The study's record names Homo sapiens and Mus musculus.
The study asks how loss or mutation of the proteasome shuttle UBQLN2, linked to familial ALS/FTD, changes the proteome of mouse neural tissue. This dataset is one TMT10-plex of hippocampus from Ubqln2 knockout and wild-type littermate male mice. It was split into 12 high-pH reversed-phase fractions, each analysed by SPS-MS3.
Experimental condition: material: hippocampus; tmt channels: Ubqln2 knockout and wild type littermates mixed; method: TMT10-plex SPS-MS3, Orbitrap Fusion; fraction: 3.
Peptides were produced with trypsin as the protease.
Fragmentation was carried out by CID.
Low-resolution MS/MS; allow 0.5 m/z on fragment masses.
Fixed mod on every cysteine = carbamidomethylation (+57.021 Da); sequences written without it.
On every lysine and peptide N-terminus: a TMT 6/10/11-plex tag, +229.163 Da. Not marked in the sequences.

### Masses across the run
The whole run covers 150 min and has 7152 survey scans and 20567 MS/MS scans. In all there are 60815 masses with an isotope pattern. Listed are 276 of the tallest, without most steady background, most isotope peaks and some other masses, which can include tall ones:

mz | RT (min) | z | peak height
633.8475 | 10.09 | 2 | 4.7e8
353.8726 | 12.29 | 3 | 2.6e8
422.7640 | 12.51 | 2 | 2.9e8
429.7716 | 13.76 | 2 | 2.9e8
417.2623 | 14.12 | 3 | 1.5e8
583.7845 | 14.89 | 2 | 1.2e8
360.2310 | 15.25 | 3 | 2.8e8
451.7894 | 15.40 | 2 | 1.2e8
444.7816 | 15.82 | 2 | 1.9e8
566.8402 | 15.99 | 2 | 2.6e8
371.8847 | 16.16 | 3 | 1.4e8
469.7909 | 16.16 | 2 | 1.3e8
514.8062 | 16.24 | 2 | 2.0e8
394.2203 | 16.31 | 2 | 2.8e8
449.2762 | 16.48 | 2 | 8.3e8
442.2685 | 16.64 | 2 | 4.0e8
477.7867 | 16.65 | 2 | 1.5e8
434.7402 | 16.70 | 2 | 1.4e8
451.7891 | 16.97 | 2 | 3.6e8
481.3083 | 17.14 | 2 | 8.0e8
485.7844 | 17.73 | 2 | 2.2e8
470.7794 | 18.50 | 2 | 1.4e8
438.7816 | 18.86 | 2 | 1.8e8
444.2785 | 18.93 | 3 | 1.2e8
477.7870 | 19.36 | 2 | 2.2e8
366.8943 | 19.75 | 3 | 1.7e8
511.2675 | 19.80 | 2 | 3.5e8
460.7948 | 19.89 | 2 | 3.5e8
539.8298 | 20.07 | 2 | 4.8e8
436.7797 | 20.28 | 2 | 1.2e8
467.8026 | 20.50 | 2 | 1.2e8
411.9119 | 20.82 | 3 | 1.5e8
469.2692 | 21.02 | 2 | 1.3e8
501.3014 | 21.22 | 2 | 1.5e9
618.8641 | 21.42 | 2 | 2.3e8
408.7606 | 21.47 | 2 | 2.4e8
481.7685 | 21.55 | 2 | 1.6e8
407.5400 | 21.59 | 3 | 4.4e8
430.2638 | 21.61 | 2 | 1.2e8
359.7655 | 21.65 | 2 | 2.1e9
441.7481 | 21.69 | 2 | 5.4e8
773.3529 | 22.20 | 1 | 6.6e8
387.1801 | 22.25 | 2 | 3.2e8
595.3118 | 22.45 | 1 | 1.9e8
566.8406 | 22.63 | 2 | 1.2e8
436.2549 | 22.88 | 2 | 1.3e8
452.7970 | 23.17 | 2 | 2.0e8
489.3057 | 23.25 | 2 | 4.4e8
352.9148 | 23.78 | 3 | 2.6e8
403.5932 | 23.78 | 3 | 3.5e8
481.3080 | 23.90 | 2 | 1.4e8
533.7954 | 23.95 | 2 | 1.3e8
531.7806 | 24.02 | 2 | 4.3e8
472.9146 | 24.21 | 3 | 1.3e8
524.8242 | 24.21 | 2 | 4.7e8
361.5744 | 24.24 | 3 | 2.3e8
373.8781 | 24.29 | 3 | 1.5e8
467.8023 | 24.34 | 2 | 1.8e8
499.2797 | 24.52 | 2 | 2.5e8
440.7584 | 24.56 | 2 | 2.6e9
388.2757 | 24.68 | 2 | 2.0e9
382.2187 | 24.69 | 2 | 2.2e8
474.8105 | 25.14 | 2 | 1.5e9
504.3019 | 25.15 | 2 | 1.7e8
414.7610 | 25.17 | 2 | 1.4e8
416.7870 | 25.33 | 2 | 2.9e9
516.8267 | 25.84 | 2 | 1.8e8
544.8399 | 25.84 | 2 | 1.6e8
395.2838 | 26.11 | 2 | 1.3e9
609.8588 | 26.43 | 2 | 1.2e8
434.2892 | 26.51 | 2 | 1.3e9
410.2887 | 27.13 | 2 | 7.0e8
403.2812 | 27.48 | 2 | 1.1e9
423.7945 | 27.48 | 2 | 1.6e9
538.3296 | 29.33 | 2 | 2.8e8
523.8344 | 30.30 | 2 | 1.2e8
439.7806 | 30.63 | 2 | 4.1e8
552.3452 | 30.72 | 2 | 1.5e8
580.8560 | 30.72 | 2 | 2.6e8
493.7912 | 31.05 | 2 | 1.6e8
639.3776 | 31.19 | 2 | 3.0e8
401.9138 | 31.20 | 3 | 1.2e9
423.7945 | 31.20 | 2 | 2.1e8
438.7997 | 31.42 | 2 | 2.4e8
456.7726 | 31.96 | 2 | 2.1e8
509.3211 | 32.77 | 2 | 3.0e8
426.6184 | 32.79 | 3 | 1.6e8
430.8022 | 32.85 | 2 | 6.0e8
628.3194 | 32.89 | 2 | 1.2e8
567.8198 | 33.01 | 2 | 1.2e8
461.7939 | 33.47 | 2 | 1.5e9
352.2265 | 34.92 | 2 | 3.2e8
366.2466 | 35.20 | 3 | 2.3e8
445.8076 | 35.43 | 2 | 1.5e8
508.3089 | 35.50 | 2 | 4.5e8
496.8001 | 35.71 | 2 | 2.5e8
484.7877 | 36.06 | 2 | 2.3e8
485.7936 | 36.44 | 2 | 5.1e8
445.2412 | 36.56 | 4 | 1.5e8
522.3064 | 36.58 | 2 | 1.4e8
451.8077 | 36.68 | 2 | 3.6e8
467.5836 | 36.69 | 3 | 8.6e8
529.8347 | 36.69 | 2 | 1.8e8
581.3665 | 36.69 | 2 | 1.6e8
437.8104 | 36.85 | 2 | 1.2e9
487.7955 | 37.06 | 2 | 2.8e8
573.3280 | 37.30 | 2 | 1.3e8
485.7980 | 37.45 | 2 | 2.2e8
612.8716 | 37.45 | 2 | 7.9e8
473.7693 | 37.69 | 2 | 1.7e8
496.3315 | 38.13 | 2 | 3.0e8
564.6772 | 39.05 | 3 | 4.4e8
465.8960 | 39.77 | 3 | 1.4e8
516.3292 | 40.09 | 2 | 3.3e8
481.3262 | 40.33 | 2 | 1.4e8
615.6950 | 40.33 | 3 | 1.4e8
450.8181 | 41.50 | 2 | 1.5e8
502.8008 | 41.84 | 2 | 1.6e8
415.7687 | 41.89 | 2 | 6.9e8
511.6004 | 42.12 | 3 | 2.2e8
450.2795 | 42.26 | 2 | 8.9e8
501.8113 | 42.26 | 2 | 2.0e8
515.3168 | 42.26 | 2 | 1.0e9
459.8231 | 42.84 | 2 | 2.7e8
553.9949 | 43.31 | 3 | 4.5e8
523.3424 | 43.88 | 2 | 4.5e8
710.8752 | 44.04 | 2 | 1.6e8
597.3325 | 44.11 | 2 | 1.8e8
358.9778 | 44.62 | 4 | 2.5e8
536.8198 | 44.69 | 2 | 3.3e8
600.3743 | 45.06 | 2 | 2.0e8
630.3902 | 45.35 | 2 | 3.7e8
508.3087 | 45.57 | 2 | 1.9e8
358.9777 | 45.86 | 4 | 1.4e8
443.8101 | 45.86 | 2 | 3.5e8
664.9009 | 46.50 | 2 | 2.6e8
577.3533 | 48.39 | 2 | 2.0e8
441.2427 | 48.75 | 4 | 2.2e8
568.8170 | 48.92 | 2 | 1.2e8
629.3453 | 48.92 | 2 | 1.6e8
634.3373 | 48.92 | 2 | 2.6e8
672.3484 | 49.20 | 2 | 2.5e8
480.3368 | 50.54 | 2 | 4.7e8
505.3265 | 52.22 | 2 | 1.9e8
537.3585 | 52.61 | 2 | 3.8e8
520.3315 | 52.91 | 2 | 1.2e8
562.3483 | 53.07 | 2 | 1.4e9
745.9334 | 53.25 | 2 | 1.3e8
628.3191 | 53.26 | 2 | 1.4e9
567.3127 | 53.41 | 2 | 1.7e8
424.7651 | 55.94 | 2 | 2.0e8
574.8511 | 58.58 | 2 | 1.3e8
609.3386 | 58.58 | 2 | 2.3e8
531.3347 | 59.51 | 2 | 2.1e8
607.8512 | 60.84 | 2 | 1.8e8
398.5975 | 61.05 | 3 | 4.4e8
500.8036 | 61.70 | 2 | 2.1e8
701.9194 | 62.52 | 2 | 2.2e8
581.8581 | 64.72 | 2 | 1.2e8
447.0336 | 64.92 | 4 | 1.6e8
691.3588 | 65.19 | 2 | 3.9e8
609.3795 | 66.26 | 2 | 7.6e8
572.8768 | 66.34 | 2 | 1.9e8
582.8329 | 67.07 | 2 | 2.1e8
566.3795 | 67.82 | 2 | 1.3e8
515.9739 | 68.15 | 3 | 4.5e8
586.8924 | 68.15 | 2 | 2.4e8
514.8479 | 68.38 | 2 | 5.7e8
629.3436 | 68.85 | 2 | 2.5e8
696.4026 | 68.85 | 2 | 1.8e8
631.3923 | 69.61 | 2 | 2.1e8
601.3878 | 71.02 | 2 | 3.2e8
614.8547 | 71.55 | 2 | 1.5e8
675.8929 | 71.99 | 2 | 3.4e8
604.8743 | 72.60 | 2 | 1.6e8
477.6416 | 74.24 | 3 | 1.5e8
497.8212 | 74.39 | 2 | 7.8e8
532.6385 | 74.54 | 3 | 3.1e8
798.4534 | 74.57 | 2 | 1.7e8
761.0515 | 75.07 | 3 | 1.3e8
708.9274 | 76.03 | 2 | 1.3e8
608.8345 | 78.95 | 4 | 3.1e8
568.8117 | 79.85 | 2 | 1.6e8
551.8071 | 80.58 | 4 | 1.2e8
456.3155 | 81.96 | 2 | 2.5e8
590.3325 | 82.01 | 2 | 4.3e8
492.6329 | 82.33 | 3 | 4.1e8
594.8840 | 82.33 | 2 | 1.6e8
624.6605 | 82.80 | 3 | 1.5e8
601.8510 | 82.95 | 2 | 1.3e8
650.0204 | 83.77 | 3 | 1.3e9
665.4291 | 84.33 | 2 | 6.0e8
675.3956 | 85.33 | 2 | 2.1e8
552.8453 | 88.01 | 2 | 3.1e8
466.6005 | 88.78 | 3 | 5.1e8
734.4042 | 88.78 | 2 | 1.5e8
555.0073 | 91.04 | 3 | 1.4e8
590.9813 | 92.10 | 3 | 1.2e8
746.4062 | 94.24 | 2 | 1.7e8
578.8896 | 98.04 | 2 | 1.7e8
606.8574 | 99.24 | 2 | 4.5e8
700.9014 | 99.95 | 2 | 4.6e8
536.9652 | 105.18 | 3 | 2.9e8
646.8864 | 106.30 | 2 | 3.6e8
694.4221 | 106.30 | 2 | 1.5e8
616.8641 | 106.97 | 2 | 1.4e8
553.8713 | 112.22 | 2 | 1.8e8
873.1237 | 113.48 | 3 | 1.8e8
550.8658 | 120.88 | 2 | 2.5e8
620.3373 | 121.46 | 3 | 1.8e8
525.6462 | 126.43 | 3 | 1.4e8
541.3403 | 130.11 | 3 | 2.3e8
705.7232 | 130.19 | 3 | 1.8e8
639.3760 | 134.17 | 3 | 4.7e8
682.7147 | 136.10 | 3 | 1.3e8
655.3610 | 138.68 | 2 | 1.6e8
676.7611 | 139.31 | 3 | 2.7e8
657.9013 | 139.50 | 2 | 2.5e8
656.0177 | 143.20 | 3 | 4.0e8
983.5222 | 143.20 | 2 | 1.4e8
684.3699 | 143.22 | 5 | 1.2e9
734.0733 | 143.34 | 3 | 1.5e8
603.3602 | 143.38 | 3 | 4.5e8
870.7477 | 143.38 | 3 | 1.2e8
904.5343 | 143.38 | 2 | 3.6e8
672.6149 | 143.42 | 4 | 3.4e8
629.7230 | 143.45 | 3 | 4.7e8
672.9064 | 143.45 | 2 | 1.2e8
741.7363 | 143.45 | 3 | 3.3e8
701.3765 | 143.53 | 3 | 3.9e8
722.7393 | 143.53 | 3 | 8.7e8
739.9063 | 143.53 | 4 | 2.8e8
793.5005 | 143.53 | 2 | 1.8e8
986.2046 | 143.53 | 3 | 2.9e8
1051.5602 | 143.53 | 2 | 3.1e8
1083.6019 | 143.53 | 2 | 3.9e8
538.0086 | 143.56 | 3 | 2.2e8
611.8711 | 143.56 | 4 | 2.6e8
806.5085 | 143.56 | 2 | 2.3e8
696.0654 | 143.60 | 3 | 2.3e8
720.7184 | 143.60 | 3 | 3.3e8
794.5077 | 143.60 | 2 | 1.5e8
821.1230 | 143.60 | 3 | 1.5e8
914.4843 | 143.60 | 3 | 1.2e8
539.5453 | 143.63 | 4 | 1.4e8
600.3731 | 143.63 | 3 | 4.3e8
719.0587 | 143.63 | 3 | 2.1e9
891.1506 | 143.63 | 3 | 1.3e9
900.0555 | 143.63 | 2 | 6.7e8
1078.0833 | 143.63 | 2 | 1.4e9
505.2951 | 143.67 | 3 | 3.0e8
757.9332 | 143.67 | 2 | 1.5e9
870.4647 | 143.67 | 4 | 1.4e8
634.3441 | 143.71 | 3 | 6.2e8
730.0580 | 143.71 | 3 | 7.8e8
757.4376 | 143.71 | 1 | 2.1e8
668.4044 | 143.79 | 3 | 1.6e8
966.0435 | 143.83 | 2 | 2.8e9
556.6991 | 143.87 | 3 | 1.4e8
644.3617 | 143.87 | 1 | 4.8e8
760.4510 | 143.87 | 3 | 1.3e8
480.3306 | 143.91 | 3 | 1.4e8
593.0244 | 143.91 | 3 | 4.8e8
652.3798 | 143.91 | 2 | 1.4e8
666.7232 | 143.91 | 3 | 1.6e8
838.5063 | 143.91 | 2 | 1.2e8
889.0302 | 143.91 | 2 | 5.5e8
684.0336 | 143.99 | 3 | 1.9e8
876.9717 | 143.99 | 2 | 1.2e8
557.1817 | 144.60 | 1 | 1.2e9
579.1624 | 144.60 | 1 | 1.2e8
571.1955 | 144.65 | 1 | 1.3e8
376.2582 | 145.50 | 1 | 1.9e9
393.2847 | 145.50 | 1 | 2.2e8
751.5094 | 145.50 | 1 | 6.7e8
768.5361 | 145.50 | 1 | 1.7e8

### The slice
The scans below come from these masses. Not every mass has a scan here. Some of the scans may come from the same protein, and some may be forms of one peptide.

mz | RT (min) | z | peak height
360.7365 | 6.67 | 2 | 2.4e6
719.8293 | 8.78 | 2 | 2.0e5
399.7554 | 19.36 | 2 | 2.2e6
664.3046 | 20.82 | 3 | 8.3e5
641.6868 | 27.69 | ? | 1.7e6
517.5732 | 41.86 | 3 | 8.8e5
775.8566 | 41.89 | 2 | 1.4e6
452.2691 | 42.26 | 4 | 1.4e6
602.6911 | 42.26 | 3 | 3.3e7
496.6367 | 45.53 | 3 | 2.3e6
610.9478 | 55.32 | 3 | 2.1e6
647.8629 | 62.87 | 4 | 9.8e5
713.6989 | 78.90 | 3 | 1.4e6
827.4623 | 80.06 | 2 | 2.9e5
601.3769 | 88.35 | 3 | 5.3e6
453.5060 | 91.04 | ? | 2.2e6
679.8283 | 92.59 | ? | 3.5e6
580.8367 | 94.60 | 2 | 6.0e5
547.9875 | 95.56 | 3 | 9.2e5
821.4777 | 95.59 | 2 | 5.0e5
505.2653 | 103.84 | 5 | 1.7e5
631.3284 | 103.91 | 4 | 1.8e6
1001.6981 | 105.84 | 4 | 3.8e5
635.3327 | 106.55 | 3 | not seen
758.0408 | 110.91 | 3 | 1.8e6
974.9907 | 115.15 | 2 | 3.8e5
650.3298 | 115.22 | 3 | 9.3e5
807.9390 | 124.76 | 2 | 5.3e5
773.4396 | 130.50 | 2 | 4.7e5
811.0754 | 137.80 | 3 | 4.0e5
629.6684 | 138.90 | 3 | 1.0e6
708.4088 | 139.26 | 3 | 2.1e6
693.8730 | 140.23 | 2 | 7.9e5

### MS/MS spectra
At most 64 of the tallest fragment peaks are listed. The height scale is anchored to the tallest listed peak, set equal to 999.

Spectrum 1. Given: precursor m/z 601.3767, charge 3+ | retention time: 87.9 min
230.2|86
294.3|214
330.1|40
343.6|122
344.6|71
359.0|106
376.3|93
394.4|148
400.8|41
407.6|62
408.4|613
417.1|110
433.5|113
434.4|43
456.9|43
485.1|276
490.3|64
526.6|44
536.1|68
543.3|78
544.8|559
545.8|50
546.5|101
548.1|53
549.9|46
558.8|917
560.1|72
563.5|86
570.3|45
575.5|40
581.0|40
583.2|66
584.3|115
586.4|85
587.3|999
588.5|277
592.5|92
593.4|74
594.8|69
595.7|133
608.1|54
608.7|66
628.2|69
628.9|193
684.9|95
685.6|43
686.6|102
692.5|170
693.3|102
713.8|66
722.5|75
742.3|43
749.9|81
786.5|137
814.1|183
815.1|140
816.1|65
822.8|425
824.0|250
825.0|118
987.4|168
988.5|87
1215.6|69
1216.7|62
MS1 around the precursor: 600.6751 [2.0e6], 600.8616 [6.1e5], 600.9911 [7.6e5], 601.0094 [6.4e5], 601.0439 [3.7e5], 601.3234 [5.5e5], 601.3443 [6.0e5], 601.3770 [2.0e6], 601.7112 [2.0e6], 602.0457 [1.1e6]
Interpreted peaks: 376.3 -> y1 | 490.3 -> y2 | 417.1 -> y5++ | 987.4 -> y7 | 408.4 -> b3++ | 456.9 -> b4++ | 713.8 -> b9++ | 570.3 -> y3-NH3 | 294.3 -> b1++ or y3++ | 343.6 -> b2++ or y4++ | 558.8 -> y8++ or b6++ | 587.3 -> y3 or b1 | 686.6 -> b2 or y4 | 988.5 -> y7 isotope
Best candidate: KVEPGFVPNK
Confidence: confident
Other candidates: n/a
From: Serine/threonine-protein kinase 32C (Stk32c, Q8QZV4)

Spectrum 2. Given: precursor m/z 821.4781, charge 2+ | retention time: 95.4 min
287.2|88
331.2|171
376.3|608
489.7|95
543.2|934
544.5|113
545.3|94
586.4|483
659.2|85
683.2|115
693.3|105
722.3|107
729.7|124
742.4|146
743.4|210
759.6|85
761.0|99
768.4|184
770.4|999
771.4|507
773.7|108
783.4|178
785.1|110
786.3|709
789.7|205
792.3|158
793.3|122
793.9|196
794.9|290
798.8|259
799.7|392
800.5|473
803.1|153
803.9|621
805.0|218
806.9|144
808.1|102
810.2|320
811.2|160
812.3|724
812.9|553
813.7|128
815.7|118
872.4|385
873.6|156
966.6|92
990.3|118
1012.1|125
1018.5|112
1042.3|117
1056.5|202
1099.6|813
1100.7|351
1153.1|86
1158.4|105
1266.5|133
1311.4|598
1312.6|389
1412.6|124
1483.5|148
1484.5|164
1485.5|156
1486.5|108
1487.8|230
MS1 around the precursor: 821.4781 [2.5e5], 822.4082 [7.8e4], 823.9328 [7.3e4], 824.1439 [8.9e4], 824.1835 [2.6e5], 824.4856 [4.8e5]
Interpreted peaks: 376.3 -> y1 | 586.4 -> y3 | 770.4 -> y5 | 1099.6 -> y8 | 331.2 -> b1 | 543.2 -> b3 | 743.4 -> b5 | 872.4 -> b6 | 1056.5 -> b8 | 1266.5 -> b10 | 812.3 -> prec-H2O++ | 771.4 -> y5 isotope | 873.6 -> b6 isotope | 1100.7 -> y8 isotope
Best candidate: TPDSLEPSPLK
Confidence: confident
Other candidates: n/a
From: Ankyrin-2 (Ank2, Q8C8R3)

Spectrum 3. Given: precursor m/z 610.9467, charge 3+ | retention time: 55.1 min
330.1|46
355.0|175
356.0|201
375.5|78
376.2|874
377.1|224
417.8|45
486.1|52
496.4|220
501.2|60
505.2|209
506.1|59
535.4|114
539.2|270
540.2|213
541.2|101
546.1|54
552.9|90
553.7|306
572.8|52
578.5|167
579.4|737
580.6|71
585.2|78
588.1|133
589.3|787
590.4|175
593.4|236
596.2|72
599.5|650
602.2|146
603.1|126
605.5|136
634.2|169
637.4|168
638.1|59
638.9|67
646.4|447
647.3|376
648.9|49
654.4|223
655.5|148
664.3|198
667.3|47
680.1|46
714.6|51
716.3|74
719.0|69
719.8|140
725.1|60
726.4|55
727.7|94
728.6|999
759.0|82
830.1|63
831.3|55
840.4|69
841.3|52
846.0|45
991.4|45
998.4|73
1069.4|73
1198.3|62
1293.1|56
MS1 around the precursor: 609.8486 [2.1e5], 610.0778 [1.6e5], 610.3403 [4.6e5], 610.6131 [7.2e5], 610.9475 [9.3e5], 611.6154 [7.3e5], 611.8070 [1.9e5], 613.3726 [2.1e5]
Interpreted peaks: 376.2 -> y1 | 539.2 -> y2 | 654.4 -> y3 | 840.4 -> y5 | 719.8 -> y9++ | 716.3 -> b3 | 991.4 -> b5 | 496.4 -> b5++ | 553.7 -> b6++ | 589.3 -> b7++ | 646.4 -> b8++ | 728.6 -> b9++ | 377.1 -> y1 isotope
Best candidate: YYCN[Deamidated]CDADYK
Confidence: leaning
Other candidates: YYCNCDADYK picked at isotope +1 (doubtful)
The 1 Da shift has two readings: isotope or deamidation.
From: Contactin-associated protein-like 2 (Cntnap2, Q9CPW0)

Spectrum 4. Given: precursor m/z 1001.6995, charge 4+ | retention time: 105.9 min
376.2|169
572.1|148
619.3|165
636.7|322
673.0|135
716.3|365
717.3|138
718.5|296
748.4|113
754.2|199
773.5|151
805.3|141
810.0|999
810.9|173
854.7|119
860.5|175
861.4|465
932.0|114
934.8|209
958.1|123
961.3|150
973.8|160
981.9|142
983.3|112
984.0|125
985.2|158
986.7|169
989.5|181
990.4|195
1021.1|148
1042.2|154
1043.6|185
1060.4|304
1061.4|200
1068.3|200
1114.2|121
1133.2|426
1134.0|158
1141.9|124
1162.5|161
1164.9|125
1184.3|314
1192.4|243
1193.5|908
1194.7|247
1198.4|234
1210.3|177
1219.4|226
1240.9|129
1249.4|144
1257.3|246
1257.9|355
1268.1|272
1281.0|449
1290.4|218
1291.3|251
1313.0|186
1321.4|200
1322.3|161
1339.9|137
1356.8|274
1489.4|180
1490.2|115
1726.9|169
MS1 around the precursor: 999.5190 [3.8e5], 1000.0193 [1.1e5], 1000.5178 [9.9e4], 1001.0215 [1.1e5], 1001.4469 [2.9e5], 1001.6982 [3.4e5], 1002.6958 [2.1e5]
Interpreted peaks: 376.2 -> y1 | 619.3 -> y3 | 748.4 -> y4 | 1192.4 -> y8 | 718.5 -> y10++ | 861.4 -> y13++ | 985.2 -> y15++ | 1164.9 -> y18++ | 1193.5 -> y19++ | 1257.9 -> y20++ | 1321.4 -> y21++ | 716.3 -> b4 | 1060.4 -> b7 | 810.0 -> b12++ | 1068.3 -> b17++ | 1141.9 -> b18++ | 1198.4 -> b19++ | 1133.2 -> b18-H2O++ | 1290.4 -> b9 or y9-NH3 | 717.3 -> b4 isotope | 1061.4 -> b7 isotope
Best candidate: EDIESQETEAQEGEDDTFLTAQDGEEEENEK picked at isotope +1
Confidence: fairly confident
Other candidates: n/a
From: SAFB-like transcription modulator (Sltm, Q8CH25)

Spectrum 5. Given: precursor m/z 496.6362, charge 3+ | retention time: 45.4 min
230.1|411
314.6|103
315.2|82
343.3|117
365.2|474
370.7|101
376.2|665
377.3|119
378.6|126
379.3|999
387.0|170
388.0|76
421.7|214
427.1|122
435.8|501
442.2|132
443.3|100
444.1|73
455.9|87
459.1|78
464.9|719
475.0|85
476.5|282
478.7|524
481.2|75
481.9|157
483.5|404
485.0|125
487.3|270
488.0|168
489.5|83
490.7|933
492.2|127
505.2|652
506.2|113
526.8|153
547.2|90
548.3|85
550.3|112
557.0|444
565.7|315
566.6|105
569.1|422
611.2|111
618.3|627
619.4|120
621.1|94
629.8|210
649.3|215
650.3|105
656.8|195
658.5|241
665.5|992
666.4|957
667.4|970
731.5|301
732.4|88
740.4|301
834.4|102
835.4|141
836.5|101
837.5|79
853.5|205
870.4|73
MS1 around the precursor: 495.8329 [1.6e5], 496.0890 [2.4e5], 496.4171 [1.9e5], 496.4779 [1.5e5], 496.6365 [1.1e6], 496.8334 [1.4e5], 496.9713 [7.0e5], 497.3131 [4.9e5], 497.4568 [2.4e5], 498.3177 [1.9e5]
Interpreted peaks: 376.2 -> y1 | 505.2 -> y2 | 618.3 -> y3 | 731.5 -> y4 | 379.3 -> b4++ | 870.4 -> b5 | 435.8 -> b5++ | 492.2 -> b6++ | 557.0 -> b7++ | 487.3 -> y2-H2O | 611.2 -> b3-NH3 | 490.7 -> prec-H2O+++ | 377.3 -> y1 isotope | 506.2 -> y2 isotope | 619.4 -> y3 isotope | 732.4 -> y4 isotope
Best candidate: RNQELLEK
Confidence: confident
Other candidates: n/a
From: Janus kinase and microtubule-interacting protein 2 (JAKMIP2, Q96AA8, Homo sapiens)

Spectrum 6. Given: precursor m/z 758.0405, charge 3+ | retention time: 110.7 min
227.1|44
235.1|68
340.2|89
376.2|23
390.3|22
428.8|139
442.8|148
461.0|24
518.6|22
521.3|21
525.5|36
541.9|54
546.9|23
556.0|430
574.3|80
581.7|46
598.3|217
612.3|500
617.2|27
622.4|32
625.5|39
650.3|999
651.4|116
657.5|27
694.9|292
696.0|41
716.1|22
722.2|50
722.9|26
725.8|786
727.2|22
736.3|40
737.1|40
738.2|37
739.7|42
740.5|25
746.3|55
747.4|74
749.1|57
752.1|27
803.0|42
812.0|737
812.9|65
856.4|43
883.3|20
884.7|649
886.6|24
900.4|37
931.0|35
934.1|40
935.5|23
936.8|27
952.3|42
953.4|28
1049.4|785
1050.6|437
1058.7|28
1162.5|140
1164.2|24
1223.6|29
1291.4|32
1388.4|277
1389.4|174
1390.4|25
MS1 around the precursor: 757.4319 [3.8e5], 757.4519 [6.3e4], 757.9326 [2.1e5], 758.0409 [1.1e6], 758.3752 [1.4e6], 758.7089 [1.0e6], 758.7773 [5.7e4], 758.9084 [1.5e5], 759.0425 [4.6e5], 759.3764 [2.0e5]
Interpreted peaks: 617.2 -> y5 | 952.3 -> y8 | 525.5 -> y9++ | 1162.5 -> y10 | 581.7 -> y10++ | 694.9 -> y12++ | 812.0 -> y14++ | 390.3 -> b1 | 521.3 -> b2 | 650.3 -> b3 | 442.8 -> b5++ | 556.0 -> b7++ | 1223.6 -> b8 | 612.3 -> b8++ | 1049.4 -> y9 or b16++ | 651.4 -> b3 isotope | 953.4 -> y8 isotope
Best candidate: CMEPHPEIPSTFNSLQR
Confidence: confident
Other candidates: n/a
From: ADP-ribosylhydrolase ARH3 (Adprs, Q8CG72)

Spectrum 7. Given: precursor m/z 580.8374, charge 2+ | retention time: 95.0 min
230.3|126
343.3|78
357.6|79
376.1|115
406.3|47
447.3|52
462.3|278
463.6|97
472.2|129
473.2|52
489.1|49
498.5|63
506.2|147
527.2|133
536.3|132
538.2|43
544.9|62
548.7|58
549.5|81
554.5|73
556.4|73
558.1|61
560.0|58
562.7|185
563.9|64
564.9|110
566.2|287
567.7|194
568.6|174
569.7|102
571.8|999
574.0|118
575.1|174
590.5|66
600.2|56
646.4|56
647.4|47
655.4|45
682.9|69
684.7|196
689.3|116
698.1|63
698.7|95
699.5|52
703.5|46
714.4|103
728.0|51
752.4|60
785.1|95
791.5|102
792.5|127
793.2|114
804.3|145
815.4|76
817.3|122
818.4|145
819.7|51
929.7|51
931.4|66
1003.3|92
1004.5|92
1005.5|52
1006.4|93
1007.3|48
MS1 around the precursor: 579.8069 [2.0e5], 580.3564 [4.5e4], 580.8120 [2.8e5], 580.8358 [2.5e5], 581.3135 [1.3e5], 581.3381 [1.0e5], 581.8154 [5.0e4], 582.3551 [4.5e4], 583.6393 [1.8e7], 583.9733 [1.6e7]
Interpreted peaks: 689.3 -> y6 | 818.4 -> y7 | 343.3 -> b1 | 472.2 -> b2 | 815.4 -> b5 | 929.7 -> b6 | 571.8 -> prec-H2O++ | 473.2 -> b2 isotope
Best candidate: IEVLMNGR
Confidence: confident
Other candidates: n/a
From: Sorting nexin-24 (Snx24, Q9CRB0)

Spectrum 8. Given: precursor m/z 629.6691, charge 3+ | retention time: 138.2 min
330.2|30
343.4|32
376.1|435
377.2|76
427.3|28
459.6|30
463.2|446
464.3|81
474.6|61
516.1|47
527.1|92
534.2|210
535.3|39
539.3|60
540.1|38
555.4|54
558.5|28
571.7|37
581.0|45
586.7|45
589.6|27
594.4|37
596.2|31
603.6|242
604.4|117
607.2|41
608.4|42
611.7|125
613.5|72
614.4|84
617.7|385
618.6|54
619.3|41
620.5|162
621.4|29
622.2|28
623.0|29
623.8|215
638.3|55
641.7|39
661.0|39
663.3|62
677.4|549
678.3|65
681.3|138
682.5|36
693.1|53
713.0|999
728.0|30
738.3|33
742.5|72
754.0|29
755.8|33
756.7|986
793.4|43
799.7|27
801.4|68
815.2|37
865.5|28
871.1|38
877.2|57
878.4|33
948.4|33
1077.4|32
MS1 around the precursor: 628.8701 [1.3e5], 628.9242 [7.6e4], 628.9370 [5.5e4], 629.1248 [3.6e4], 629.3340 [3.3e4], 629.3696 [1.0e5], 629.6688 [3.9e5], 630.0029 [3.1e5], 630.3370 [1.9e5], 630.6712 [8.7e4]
Interpreted peaks: 376.1 -> y1 | 463.2 -> y2 | 534.2 -> y3 | 681.3 -> y4 | 948.4 -> b7 | 474.6 -> b7++ | 1077.4 -> b8 | 603.6 -> b9++ | 677.4 -> b10++ | 713.0 -> b11++ | 756.7 -> b12++ | 663.3 -> y4-H2O | 623.8 -> prec-H2O+++ | 377.2 -> y1 isotope | 464.3 -> y2 isotope | 535.3 -> y3 isotope | 682.5 -> y4 isotope
Best candidate: TNDFGLAEEFASK
Confidence: confident
Other candidates: n/a
From: Protein TANC1 (Tanc1, Q0VGY8)

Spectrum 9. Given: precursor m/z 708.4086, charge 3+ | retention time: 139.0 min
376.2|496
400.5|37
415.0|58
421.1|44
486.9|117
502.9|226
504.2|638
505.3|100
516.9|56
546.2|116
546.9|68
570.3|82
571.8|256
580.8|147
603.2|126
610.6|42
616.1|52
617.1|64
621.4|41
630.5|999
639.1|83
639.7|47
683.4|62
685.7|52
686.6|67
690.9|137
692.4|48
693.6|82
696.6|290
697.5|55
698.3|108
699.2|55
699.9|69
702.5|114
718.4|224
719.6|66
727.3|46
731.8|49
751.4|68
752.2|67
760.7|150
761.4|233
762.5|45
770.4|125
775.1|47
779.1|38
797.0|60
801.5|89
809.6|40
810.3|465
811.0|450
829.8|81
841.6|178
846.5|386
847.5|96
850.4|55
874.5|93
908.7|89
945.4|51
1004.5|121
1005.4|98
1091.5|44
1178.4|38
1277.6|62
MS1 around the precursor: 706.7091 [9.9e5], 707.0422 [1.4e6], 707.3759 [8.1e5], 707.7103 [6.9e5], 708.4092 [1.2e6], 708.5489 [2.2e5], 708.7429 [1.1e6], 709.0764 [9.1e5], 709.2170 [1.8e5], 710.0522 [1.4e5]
Interpreted peaks: 376.2 -> y1 | 504.2 -> y2 | 603.2 -> y3 | 718.4 -> y4 | 846.5 -> y5 | 945.4 -> y6 | 516.9 -> y7++ | 570.3 -> b4 | 770.4 -> b6 | 841.6 -> b7 | 1004.5 -> b8 | 502.9 -> b8++ | 1091.5 -> b9 | 546.2 -> b9++ | 1178.4 -> b10 | 1277.6 -> b11 | 761.4 -> b13++ | 810.3 -> b14++ | 874.5 -> b15++ | 580.8 -> b10-H2O++ | 630.5 -> b11-H2O++ | 801.5 -> b14-H2O++ | 702.5 -> prec-H2O+++ | 505.3 -> y2 isotope | 719.6 -> y4 isotope | 847.5 -> y5 isotope | 1005.4 -> b8 isotope
Best candidate: VAGISLAYSSVQDVQK
Confidence: confident
Other candidates: n/a
From: ADP-ribosylhydrolase ARH3 (Adprs, Q8CG72)

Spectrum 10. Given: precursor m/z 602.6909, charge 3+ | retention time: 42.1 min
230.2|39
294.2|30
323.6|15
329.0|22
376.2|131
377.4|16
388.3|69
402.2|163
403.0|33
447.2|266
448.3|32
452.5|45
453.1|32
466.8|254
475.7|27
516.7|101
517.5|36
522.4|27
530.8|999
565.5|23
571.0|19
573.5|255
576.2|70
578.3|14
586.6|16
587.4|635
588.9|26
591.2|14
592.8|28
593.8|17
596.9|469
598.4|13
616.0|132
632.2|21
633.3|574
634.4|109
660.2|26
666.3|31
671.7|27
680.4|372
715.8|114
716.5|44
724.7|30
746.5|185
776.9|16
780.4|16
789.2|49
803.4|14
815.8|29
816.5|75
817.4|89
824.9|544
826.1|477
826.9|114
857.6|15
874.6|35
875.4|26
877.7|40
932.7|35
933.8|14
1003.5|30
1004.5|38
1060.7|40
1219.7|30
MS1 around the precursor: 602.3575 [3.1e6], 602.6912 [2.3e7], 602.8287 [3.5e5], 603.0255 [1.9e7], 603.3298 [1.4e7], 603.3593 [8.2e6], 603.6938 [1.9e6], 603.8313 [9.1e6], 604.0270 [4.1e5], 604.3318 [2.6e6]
Interpreted peaks: 376.2 -> y1 | 447.2 -> y2 | 576.2 -> y3 | 633.3 -> y4 | 746.5 -> y5 | 874.6 -> y6 | 1003.5 -> y7 | 1219.7 -> y9 | 294.2 -> b1++ | 803.4 -> b3 | 402.2 -> b3++ | 466.8 -> b4++ | 530.8 -> b5++ | 616.0 -> b7++ | 680.4 -> b8++ | 715.8 -> b9++ | 587.4 -> b1 or b6++ | 596.9 -> prec-H2O+++ | 377.4 -> y1 isotope | 448.3 -> y2 isotope | 634.4 -> y4 isotope
Best candidate: KSEEQIGEAK
Confidence: confident
Other candidates: n/a
From: Ankyrin-2 (Ank2, Q8C8R3)

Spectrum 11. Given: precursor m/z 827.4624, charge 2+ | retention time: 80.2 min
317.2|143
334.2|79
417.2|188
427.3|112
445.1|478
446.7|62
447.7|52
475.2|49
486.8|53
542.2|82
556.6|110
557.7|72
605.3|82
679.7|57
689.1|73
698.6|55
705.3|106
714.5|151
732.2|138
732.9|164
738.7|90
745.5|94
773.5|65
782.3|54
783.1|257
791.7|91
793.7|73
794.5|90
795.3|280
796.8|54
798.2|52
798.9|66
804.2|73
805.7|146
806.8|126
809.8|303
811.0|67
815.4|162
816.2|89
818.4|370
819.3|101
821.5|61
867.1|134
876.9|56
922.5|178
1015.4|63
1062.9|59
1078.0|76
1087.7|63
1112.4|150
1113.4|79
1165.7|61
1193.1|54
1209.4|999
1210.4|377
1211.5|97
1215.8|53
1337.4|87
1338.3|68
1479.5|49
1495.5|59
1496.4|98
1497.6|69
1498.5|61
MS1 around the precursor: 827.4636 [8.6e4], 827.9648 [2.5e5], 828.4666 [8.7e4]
Interpreted peaks: 732.2 -> y6 | 1015.4 -> y9 | 1112.4 -> y10 | 556.6 -> y10++ | 1209.4 -> y11 | 605.3 -> y11++ | 1337.4 -> y12 | 317.2 -> b1 | 445.1 -> b2 | 542.2 -> b3 | 922.5 -> b7 | 1479.5 -> b12 | 417.2 -> a2 | 795.3 -> a6 | 818.4 -> prec-H2O++ | 1113.4 -> y10 isotope | 1210.4 -> y11 isotope | 1338.3 -> y12 isotope
Best candidate: SQPPPSVPSPYIR
Confidence: confident
Other candidates: n/a
From: Protein TANC1 (Tanc1, Q0VGY8)

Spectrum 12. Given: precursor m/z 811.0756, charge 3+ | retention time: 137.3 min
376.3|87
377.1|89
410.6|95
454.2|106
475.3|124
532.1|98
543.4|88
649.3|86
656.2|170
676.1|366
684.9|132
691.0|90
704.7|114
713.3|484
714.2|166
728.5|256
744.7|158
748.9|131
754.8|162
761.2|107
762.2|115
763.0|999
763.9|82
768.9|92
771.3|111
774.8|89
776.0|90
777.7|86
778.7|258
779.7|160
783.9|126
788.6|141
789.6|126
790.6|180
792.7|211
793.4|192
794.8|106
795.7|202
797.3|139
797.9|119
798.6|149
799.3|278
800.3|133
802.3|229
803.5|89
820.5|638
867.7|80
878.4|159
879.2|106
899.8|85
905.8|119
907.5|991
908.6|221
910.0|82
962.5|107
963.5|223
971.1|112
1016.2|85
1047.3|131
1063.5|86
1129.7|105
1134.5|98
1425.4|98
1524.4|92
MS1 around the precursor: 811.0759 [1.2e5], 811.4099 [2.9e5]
Interpreted peaks: 376.3 -> y1 | 820.5 -> y5 | 907.5 -> y6 | 454.2 -> y6++ | 1063.5 -> y8 | 649.3 -> y10++ | 543.4 -> b3 | 963.5 -> b6 | 1134.5 -> b8 | 684.9 -> b10++ | 713.3 -> b11++ | 763.0 -> b12++ | 905.8 -> b15++ | 971.1 -> b16++ | 676.1 -> b10-H2O++ | 908.6 -> y6 isotope
Best candidate: AEILCM[Oxidation]GNSFGVSPTMDK
Confidence: confident
Other candidates: n/a
From: Rap guanine nucleotide exchange factor 2 (Rapgef2, Q8CHG7)

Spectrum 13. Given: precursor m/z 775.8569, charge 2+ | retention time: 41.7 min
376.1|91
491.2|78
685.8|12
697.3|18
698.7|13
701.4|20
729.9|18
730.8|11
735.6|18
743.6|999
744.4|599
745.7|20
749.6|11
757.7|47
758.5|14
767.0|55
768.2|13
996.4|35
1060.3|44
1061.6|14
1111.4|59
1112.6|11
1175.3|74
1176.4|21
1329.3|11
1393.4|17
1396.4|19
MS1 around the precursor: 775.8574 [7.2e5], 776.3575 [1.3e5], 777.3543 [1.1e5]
Interpreted peaks: 376.1 -> y1 | 491.2 -> y2 | 1060.3 -> b6 | 1175.3 -> b7 | 996.4 -> y6-H2O | 767.0 -> prec-H2O++ | 1176.4 -> b7 isotope
Best candidate: CFCM[Oxidation]TDDK
Confidence: fairly confident
Other candidates: n/a
From: Ankyrin-2 (Ank2, Q8C8R3) (or a close relative)

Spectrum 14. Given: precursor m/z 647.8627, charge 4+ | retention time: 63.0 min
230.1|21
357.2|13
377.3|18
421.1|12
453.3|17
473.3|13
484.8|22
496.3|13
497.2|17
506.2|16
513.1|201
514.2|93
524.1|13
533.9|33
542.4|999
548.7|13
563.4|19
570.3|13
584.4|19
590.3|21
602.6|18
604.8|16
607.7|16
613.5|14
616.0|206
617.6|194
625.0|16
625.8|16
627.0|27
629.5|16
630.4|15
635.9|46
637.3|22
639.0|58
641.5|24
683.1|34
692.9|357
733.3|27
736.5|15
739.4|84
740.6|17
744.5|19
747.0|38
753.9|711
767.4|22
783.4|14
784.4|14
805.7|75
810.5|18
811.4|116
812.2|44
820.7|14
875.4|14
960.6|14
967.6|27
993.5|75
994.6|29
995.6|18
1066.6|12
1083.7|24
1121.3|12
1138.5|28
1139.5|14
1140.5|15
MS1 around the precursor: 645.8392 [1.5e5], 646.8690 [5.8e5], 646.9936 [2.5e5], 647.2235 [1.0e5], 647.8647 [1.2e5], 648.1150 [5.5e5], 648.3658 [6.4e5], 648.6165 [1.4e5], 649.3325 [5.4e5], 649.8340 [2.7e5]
Interpreted peaks: 513.1 -> y5 | 739.4 -> y7 | 753.9 -> y12++ | 811.4 -> y13++ | 484.8 -> b7++ | 1083.7 -> b8 | 542.4 -> b8++ | 683.1 -> b11++ | 747.0 -> b12++ | 617.6 -> b13+++ | 692.9 -> b15+++ | 805.7 -> b19+++
Best candidate: RQPAASQDPLAQKPEPPGSR
Confidence: confident
Other candidates: n/a
From: Phosphodiesterase (Gm45837, F7D3W5)

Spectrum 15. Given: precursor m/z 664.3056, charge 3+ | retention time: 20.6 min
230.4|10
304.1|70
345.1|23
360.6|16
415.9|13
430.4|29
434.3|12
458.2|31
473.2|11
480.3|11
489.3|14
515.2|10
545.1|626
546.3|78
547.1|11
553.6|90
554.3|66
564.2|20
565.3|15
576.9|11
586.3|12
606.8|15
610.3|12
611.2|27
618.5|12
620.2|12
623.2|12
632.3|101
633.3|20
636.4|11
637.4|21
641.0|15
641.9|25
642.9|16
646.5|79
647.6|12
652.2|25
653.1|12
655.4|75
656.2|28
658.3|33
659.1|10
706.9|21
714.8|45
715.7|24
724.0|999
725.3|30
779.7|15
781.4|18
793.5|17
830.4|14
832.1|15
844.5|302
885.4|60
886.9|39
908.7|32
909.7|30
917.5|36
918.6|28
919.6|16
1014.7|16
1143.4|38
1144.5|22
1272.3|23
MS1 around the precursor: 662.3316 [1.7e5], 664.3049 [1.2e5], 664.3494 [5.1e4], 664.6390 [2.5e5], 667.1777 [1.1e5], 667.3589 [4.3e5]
Interpreted peaks: 304.1 -> y2 | 553.6 -> y8++ | 611.2 -> y9++ | 724.0 -> y11++ | 545.1 -> b3 | 885.4 -> b6 | 844.5 -> b12++ | 658.3 -> prec-H2O+++ | 546.3 -> b3 isotope
Best candidate: AEDPQDEQERMEER
Confidence: confident
Other candidates: n/a
From: Ankyrin-2 (Ank2, Q8C8R3)

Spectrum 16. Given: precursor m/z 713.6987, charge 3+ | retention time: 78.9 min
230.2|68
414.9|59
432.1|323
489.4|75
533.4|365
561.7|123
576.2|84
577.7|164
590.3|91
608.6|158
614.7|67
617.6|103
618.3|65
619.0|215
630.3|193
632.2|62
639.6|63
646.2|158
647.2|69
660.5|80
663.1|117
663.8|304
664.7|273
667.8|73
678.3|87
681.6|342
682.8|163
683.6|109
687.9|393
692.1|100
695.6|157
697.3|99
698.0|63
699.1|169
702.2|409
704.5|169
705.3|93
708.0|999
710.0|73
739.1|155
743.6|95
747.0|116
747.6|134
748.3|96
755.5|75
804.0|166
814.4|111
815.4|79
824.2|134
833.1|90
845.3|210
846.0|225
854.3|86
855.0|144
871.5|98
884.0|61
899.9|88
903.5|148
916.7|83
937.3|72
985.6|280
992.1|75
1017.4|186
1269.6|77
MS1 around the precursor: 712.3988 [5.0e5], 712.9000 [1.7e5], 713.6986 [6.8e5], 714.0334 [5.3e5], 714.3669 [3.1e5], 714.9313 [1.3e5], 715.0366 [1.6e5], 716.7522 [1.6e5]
Interpreted peaks: 432.1 -> y3 | 533.4 -> y4 | 646.2 -> y5 | 1017.4 -> y8 | 577.7 -> y9++ | 663.8 -> y11++ | 699.1 -> y12++ | 755.5 -> y13++ | 630.3 -> b4 | 814.4 -> b6 | 871.5 -> b7 | 985.6 -> b8 | 561.7 -> b9++ | 619.0 -> b10++ | 747.6 -> b12++ | 804.0 -> b13++ | 854.3 -> b14++ | 708.0 -> prec-H2O+++ | 647.2 -> y5 isotope
Best candidate: LSAELAGNHNQELTPCR
Confidence: confident
Other candidates: n/a
From: Potassium channel subfamily K member 2 (Kcnk2, P97438)

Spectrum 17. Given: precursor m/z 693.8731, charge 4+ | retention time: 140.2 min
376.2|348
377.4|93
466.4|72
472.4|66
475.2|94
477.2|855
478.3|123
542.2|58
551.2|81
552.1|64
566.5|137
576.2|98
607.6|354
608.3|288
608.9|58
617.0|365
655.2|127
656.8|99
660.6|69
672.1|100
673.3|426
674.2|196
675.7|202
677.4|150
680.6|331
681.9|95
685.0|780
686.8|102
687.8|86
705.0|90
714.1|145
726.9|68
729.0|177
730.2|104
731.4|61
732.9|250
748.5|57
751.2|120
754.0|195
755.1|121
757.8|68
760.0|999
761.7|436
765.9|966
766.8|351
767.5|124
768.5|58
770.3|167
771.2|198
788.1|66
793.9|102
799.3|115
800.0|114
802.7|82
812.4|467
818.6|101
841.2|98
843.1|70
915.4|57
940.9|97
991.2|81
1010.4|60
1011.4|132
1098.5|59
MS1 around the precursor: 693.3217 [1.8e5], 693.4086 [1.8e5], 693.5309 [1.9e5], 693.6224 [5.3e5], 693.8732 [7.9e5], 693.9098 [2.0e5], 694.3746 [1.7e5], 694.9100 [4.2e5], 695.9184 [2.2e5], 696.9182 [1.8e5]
Interpreted peaks: 376.2 -> y1 | 477.2 -> y2 | 576.2 -> y3 | 677.4 -> y4 | 656.8 -> y10++ | 714.1 -> y11++ | 770.3 -> y12++ | 472.4 -> b2 | 673.3 -> b10++ | 812.4 -> b12++ | 940.9 -> b15++ | 991.2 -> b16++ | 1098.5 -> b18++ | 730.2 -> b4-NH3 or b11++ | 377.4 -> y1 isotope | 478.3 -> y2 isotope
Best candidate: NQM[Oxidation]QIASTLLNYGAETNTVTK picked at isotope +1
Confidence: fairly confident
Other candidates: n/a
From: Ankyrin-2 (Ank2, Q8C8R3)

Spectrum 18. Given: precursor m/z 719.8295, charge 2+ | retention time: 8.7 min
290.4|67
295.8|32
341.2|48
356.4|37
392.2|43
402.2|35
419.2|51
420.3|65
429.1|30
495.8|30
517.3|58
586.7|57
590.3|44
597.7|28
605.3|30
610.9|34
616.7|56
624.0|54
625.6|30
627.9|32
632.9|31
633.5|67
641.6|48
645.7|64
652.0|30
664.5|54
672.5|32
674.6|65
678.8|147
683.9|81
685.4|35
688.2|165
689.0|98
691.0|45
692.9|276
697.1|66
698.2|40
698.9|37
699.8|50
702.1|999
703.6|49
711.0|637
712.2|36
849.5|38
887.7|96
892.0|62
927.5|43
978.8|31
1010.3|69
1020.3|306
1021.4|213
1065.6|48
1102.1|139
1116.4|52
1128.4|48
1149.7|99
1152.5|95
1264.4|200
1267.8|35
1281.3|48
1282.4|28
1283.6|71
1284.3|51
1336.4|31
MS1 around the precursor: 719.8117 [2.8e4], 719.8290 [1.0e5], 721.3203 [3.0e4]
Interpreted peaks: 290.4 -> y2 | 419.2 -> y3 | 633.5 -> y5 | 849.5 -> y7 | 1065.6 -> y9 | 1152.5 -> y10 | 590.3 -> b4 | 1020.3 -> b8 | 1149.7 -> b9 | 1264.4 -> b10 | 402.2 -> y3-NH3 | 517.3 -> y4-NH3 | 356.4 -> b2-H2O | 887.7 -> b7-H2O | 711.0 -> prec-H2O++ | 1021.4 -> b8 isotope
Best candidate: GSSEESVDEDR
Confidence: confident
Other candidates: n/a
From: Ankyrin-2 (Ank2, Q8C8R3)

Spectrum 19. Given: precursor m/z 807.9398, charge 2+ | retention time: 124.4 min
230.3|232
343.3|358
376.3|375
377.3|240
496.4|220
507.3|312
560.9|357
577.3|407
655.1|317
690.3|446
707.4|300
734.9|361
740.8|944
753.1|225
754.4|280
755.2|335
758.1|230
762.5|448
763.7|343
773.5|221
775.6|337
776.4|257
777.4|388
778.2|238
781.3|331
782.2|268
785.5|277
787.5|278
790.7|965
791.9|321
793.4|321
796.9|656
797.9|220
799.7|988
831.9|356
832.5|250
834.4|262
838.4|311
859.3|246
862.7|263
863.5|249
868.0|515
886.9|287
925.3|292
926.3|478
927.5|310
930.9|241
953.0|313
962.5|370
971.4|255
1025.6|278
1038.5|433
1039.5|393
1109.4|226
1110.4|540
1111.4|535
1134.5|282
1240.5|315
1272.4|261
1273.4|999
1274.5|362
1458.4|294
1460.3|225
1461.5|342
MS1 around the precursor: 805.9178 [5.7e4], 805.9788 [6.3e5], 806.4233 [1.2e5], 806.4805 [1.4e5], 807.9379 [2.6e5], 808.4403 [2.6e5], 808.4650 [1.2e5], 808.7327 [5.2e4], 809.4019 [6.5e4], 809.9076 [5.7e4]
Interpreted peaks: 838.4 -> y7 | 925.3 -> y8 | 1038.5 -> y9 | 1109.4 -> y10 | 1272.4 -> y11 | 343.3 -> b1 | 577.3 -> b3 | 690.3 -> b4 | 777.4 -> b5 | 778.2 -> b5 isotope
Best candidate: IYALSENVSSFR
Confidence: fairly confident
Other candidates: n/a
From: UV radiation resistance-associated protein (Uvrag, Q8K245)

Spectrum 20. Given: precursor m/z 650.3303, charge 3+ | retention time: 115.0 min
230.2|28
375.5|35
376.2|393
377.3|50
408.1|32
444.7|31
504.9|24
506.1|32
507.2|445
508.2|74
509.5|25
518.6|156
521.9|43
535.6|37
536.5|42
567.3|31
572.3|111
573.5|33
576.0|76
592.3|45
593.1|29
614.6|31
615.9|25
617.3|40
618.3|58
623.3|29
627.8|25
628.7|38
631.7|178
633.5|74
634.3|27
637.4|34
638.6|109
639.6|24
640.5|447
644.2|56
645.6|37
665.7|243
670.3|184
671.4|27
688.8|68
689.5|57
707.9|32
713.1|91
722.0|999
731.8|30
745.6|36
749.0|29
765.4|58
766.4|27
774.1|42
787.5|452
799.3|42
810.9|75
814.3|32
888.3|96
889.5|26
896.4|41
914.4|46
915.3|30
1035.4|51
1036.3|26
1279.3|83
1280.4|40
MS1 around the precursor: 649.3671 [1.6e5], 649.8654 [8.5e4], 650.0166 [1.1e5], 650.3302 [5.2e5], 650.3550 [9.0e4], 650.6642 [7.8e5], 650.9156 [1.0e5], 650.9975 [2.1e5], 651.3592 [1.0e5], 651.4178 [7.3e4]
Interpreted peaks: 376.2 -> y1 | 507.2 -> y2 | 670.3 -> y3 | 799.3 -> y4 | 914.4 -> y5 | 888.3 -> b6 | 444.7 -> b6++ | 1035.4 -> b7 | 518.6 -> b7++ | 640.5 -> b9++ | 722.0 -> b10++ | 787.5 -> b11++ | 896.4 -> y5-H2O | 631.7 -> b9-H2O++ or b9-NH3++ | 713.1 -> b10-H2O++ or b10-NH3++ | 377.3 -> y1 isotope | 508.2 -> y2 isotope | 671.4 -> y3 isotope | 889.5 -> b6 isotope | 915.3 -> y5 isotope | 1036.3 -> b7 isotope
Best candidate: LTDSQNFDEYMK
Confidence: confident
Other candidates: n/a
From: Fatty acid-binding protein, brain (Fabp7, P51880)

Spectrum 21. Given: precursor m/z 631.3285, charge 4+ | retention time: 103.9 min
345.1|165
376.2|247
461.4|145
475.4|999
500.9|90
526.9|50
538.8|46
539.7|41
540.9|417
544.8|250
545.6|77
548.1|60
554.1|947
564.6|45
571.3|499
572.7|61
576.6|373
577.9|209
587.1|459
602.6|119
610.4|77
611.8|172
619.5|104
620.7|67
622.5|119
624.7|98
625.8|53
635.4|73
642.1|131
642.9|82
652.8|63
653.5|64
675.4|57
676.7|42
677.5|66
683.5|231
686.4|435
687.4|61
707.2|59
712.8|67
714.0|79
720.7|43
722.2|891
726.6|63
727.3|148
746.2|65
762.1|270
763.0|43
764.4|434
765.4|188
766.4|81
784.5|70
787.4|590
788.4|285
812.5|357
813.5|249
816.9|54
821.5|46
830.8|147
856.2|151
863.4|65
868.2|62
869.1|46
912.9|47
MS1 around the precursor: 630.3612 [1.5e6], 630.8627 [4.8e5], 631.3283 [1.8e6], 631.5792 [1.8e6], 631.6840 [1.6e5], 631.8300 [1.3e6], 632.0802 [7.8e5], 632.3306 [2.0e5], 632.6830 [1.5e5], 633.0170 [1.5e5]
Interpreted peaks: 376.2 -> y1 | 475.4 -> y2 | 635.4 -> y3 | 764.4 -> y4 | 863.4 -> y5 | 500.9 -> y6++ | 686.4 -> y10++ | 722.2 -> y11++ | 787.4 -> y12++ | 856.2 -> y13++ | 571.3 -> y13+++ | 345.1 -> b1 | 812.5 -> b6 | 540.9 -> b8++ | 576.6 -> b9++ | 611.8 -> b10++ | 762.1 -> b13++ | 830.8 -> b14++ | 554.1 -> b14+++ | 683.5 -> b17+++ | 587.1 -> b15+++ or y8++ | 765.4 -> y4 isotope
Best candidate: N[Deamidated]GLSPLHMAAQGDHVECVK
Confidence: confident
Other candidates: n/a
From: Ankyrin-2 (Ank2, Q8C8R3)

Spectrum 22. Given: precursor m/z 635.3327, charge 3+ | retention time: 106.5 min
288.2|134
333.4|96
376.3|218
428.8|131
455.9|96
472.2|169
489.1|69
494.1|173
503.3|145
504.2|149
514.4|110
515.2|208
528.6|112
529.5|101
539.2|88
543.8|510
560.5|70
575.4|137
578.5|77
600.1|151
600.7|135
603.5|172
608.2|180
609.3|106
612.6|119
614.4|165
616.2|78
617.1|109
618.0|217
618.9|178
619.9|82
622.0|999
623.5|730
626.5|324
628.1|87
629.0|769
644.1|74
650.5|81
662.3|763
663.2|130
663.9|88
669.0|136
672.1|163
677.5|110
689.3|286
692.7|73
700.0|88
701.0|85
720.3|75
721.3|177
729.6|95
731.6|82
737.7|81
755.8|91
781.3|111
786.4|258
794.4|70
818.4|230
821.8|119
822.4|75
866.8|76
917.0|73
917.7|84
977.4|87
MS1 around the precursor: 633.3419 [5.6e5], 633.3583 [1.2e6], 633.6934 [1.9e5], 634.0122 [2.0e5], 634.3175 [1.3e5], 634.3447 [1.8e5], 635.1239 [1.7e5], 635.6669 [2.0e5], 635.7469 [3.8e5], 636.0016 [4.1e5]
Interpreted peaks: 503.3 -> y5 | 689.3 -> y7 | 818.4 -> y8 | 622.0 -> y12++ | 781.3 -> y15++ | 515.2 -> b3 | 662.3 -> b4 | 543.8 -> b8++ | 608.2 -> b9++ | 786.4 -> b13++ | 821.8 -> b14++ | 663.2 -> b4 isotope
Best candidate: LATM[Oxidation]PPMVEGEGLASR
Confidence: confident
Other candidates: n/a
From: Ankyrin-2 (Ank2, Q8C8R3)

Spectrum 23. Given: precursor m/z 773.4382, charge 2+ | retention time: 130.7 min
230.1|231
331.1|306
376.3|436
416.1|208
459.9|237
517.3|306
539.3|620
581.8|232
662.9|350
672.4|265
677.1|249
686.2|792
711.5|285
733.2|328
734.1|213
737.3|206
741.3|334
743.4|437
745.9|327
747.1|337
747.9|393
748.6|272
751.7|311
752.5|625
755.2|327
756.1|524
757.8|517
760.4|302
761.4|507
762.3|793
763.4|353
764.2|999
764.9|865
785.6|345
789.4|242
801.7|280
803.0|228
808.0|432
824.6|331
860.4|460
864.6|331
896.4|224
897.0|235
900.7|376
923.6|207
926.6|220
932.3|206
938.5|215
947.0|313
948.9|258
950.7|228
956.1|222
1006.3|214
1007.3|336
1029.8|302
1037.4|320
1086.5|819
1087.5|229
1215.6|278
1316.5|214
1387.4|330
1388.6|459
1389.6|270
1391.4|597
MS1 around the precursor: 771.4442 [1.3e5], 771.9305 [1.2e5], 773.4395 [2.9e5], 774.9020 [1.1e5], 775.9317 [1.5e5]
Interpreted peaks: 376.3 -> y1 | 539.3 -> y2 | 785.6 -> y4 | 1086.5 -> y7 | 1215.6 -> y8 | 331.1 -> b1 | 517.3 -> b3 | 761.4 -> b5 | 860.4 -> b6 | 764.2 -> prec-H2O++ | 1087.5 -> y7 isotope
Best candidate: TEGPFVFYK
Confidence: confident
Other candidates: n/a
From: Mitochondrial thiamine pyrophosphate carrier (Slc25a19, Q9DAM5)

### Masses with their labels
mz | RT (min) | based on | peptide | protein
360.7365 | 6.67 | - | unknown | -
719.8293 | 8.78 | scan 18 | GSSEESVDEDR | Ank2
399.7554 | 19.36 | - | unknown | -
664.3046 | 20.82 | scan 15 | AEDPQDEQERMEER | Ank2
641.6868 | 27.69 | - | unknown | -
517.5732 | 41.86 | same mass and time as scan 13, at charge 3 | CFCM[Oxidation]TDDK | Ank2 (or a close relative)
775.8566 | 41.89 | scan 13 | CFCM[Oxidation]TDDK | Ank2 (or a close relative)
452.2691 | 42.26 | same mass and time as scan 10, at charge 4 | KSEEQIGEAK | Ank2
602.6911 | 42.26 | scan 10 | KSEEQIGEAK | Ank2
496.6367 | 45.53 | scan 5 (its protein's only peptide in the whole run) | RNQELLEK | JAKMIP2 (rests on one peptide)
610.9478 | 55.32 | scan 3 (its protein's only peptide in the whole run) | YYCN[Deamidated]CDADYK (uncertain) | Cntnap2 (rests on one peptide)
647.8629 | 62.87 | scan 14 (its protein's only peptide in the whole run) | RQPAASQDPLAQKPEPPGSR | Phosphodiesterase (F7D3W5) (rests on one peptide)
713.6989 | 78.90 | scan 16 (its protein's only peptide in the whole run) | LSAELAGNHNQELTPCR | Kcnk2 (rests on one peptide)
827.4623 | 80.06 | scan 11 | SQPPPSVPSPYIR | Tanc1
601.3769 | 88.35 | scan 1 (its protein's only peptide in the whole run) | KVEPGFVPNK | Stk32c (rests on one peptide)
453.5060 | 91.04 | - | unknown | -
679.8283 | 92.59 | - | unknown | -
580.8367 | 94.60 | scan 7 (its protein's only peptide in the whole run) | IEVLMNGR | Snx24 (rests on one peptide)
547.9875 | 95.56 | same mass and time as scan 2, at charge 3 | TPDSLEPSPLK | Ank2
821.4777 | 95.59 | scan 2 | TPDSLEPSPLK | Ank2
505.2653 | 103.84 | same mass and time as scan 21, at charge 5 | N[Deamidated]GLSPLHMAAQGDHVECVK | Ank2
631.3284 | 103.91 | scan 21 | N[Deamidated]GLSPLHMAAQGDHVECVK | Ank2
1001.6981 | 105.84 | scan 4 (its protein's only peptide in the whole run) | EDIESQETEAQEGEDDTFLTAQDGEEEENEK picked at isotope +1 | Sltm (rests on one peptide)
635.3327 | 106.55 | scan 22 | LATM[Oxidation]PPMVEGEGLASR | Ank2
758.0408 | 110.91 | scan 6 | CMEPHPEIPSTFNSLQR | Adprs
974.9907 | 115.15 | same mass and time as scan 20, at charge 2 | LTDSQNFDEYMK | Fabp7
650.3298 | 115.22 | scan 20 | LTDSQNFDEYMK | Fabp7
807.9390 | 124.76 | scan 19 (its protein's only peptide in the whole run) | IYALSENVSSFR | Uvrag (rests on one peptide)
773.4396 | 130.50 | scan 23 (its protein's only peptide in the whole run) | TEGPFVFYK | Slc25a19 (rests on one peptide)
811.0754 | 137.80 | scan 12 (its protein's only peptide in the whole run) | AEILCM[Oxidation]GNSFGVSPTMDK | Rapgef2 (rests on one peptide)
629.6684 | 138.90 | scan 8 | TNDFGLAEEFASK | Tanc1
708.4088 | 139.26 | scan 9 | VAGISLAYSSVQDVQK | Adprs
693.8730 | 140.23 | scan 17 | NQM[Oxidation]QIASTLLNYGAETNTVTK picked at isotope +1 | Ank2

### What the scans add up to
- Scans 2, 10, 13, 15, 17, 18, 21 and 22: 8 peptides of Ankyrin-2 (Ank2, Q8C8R3). These scans cover residues 331-349, 640-660, 1014-1029, 1313-1320, 1698-1708, 2216-2225, 2410-2420 and 3512-3525 of its 3898 residues. 1 of the peptides could also come from a close relative.
- Scans 6 and 9: 2 peptides of ADP-ribosylhydrolase ARH3 (Adprs, Q8CG72). These scans cover residues 163-178 and 293-309 of its 370 residues.
- Scans 8 and 11: 2 peptides of Protein TANC1 (Tanc1, Q0VGY8). These scans cover residues 1346-1358 and 1474-1486 of its 1856 residues.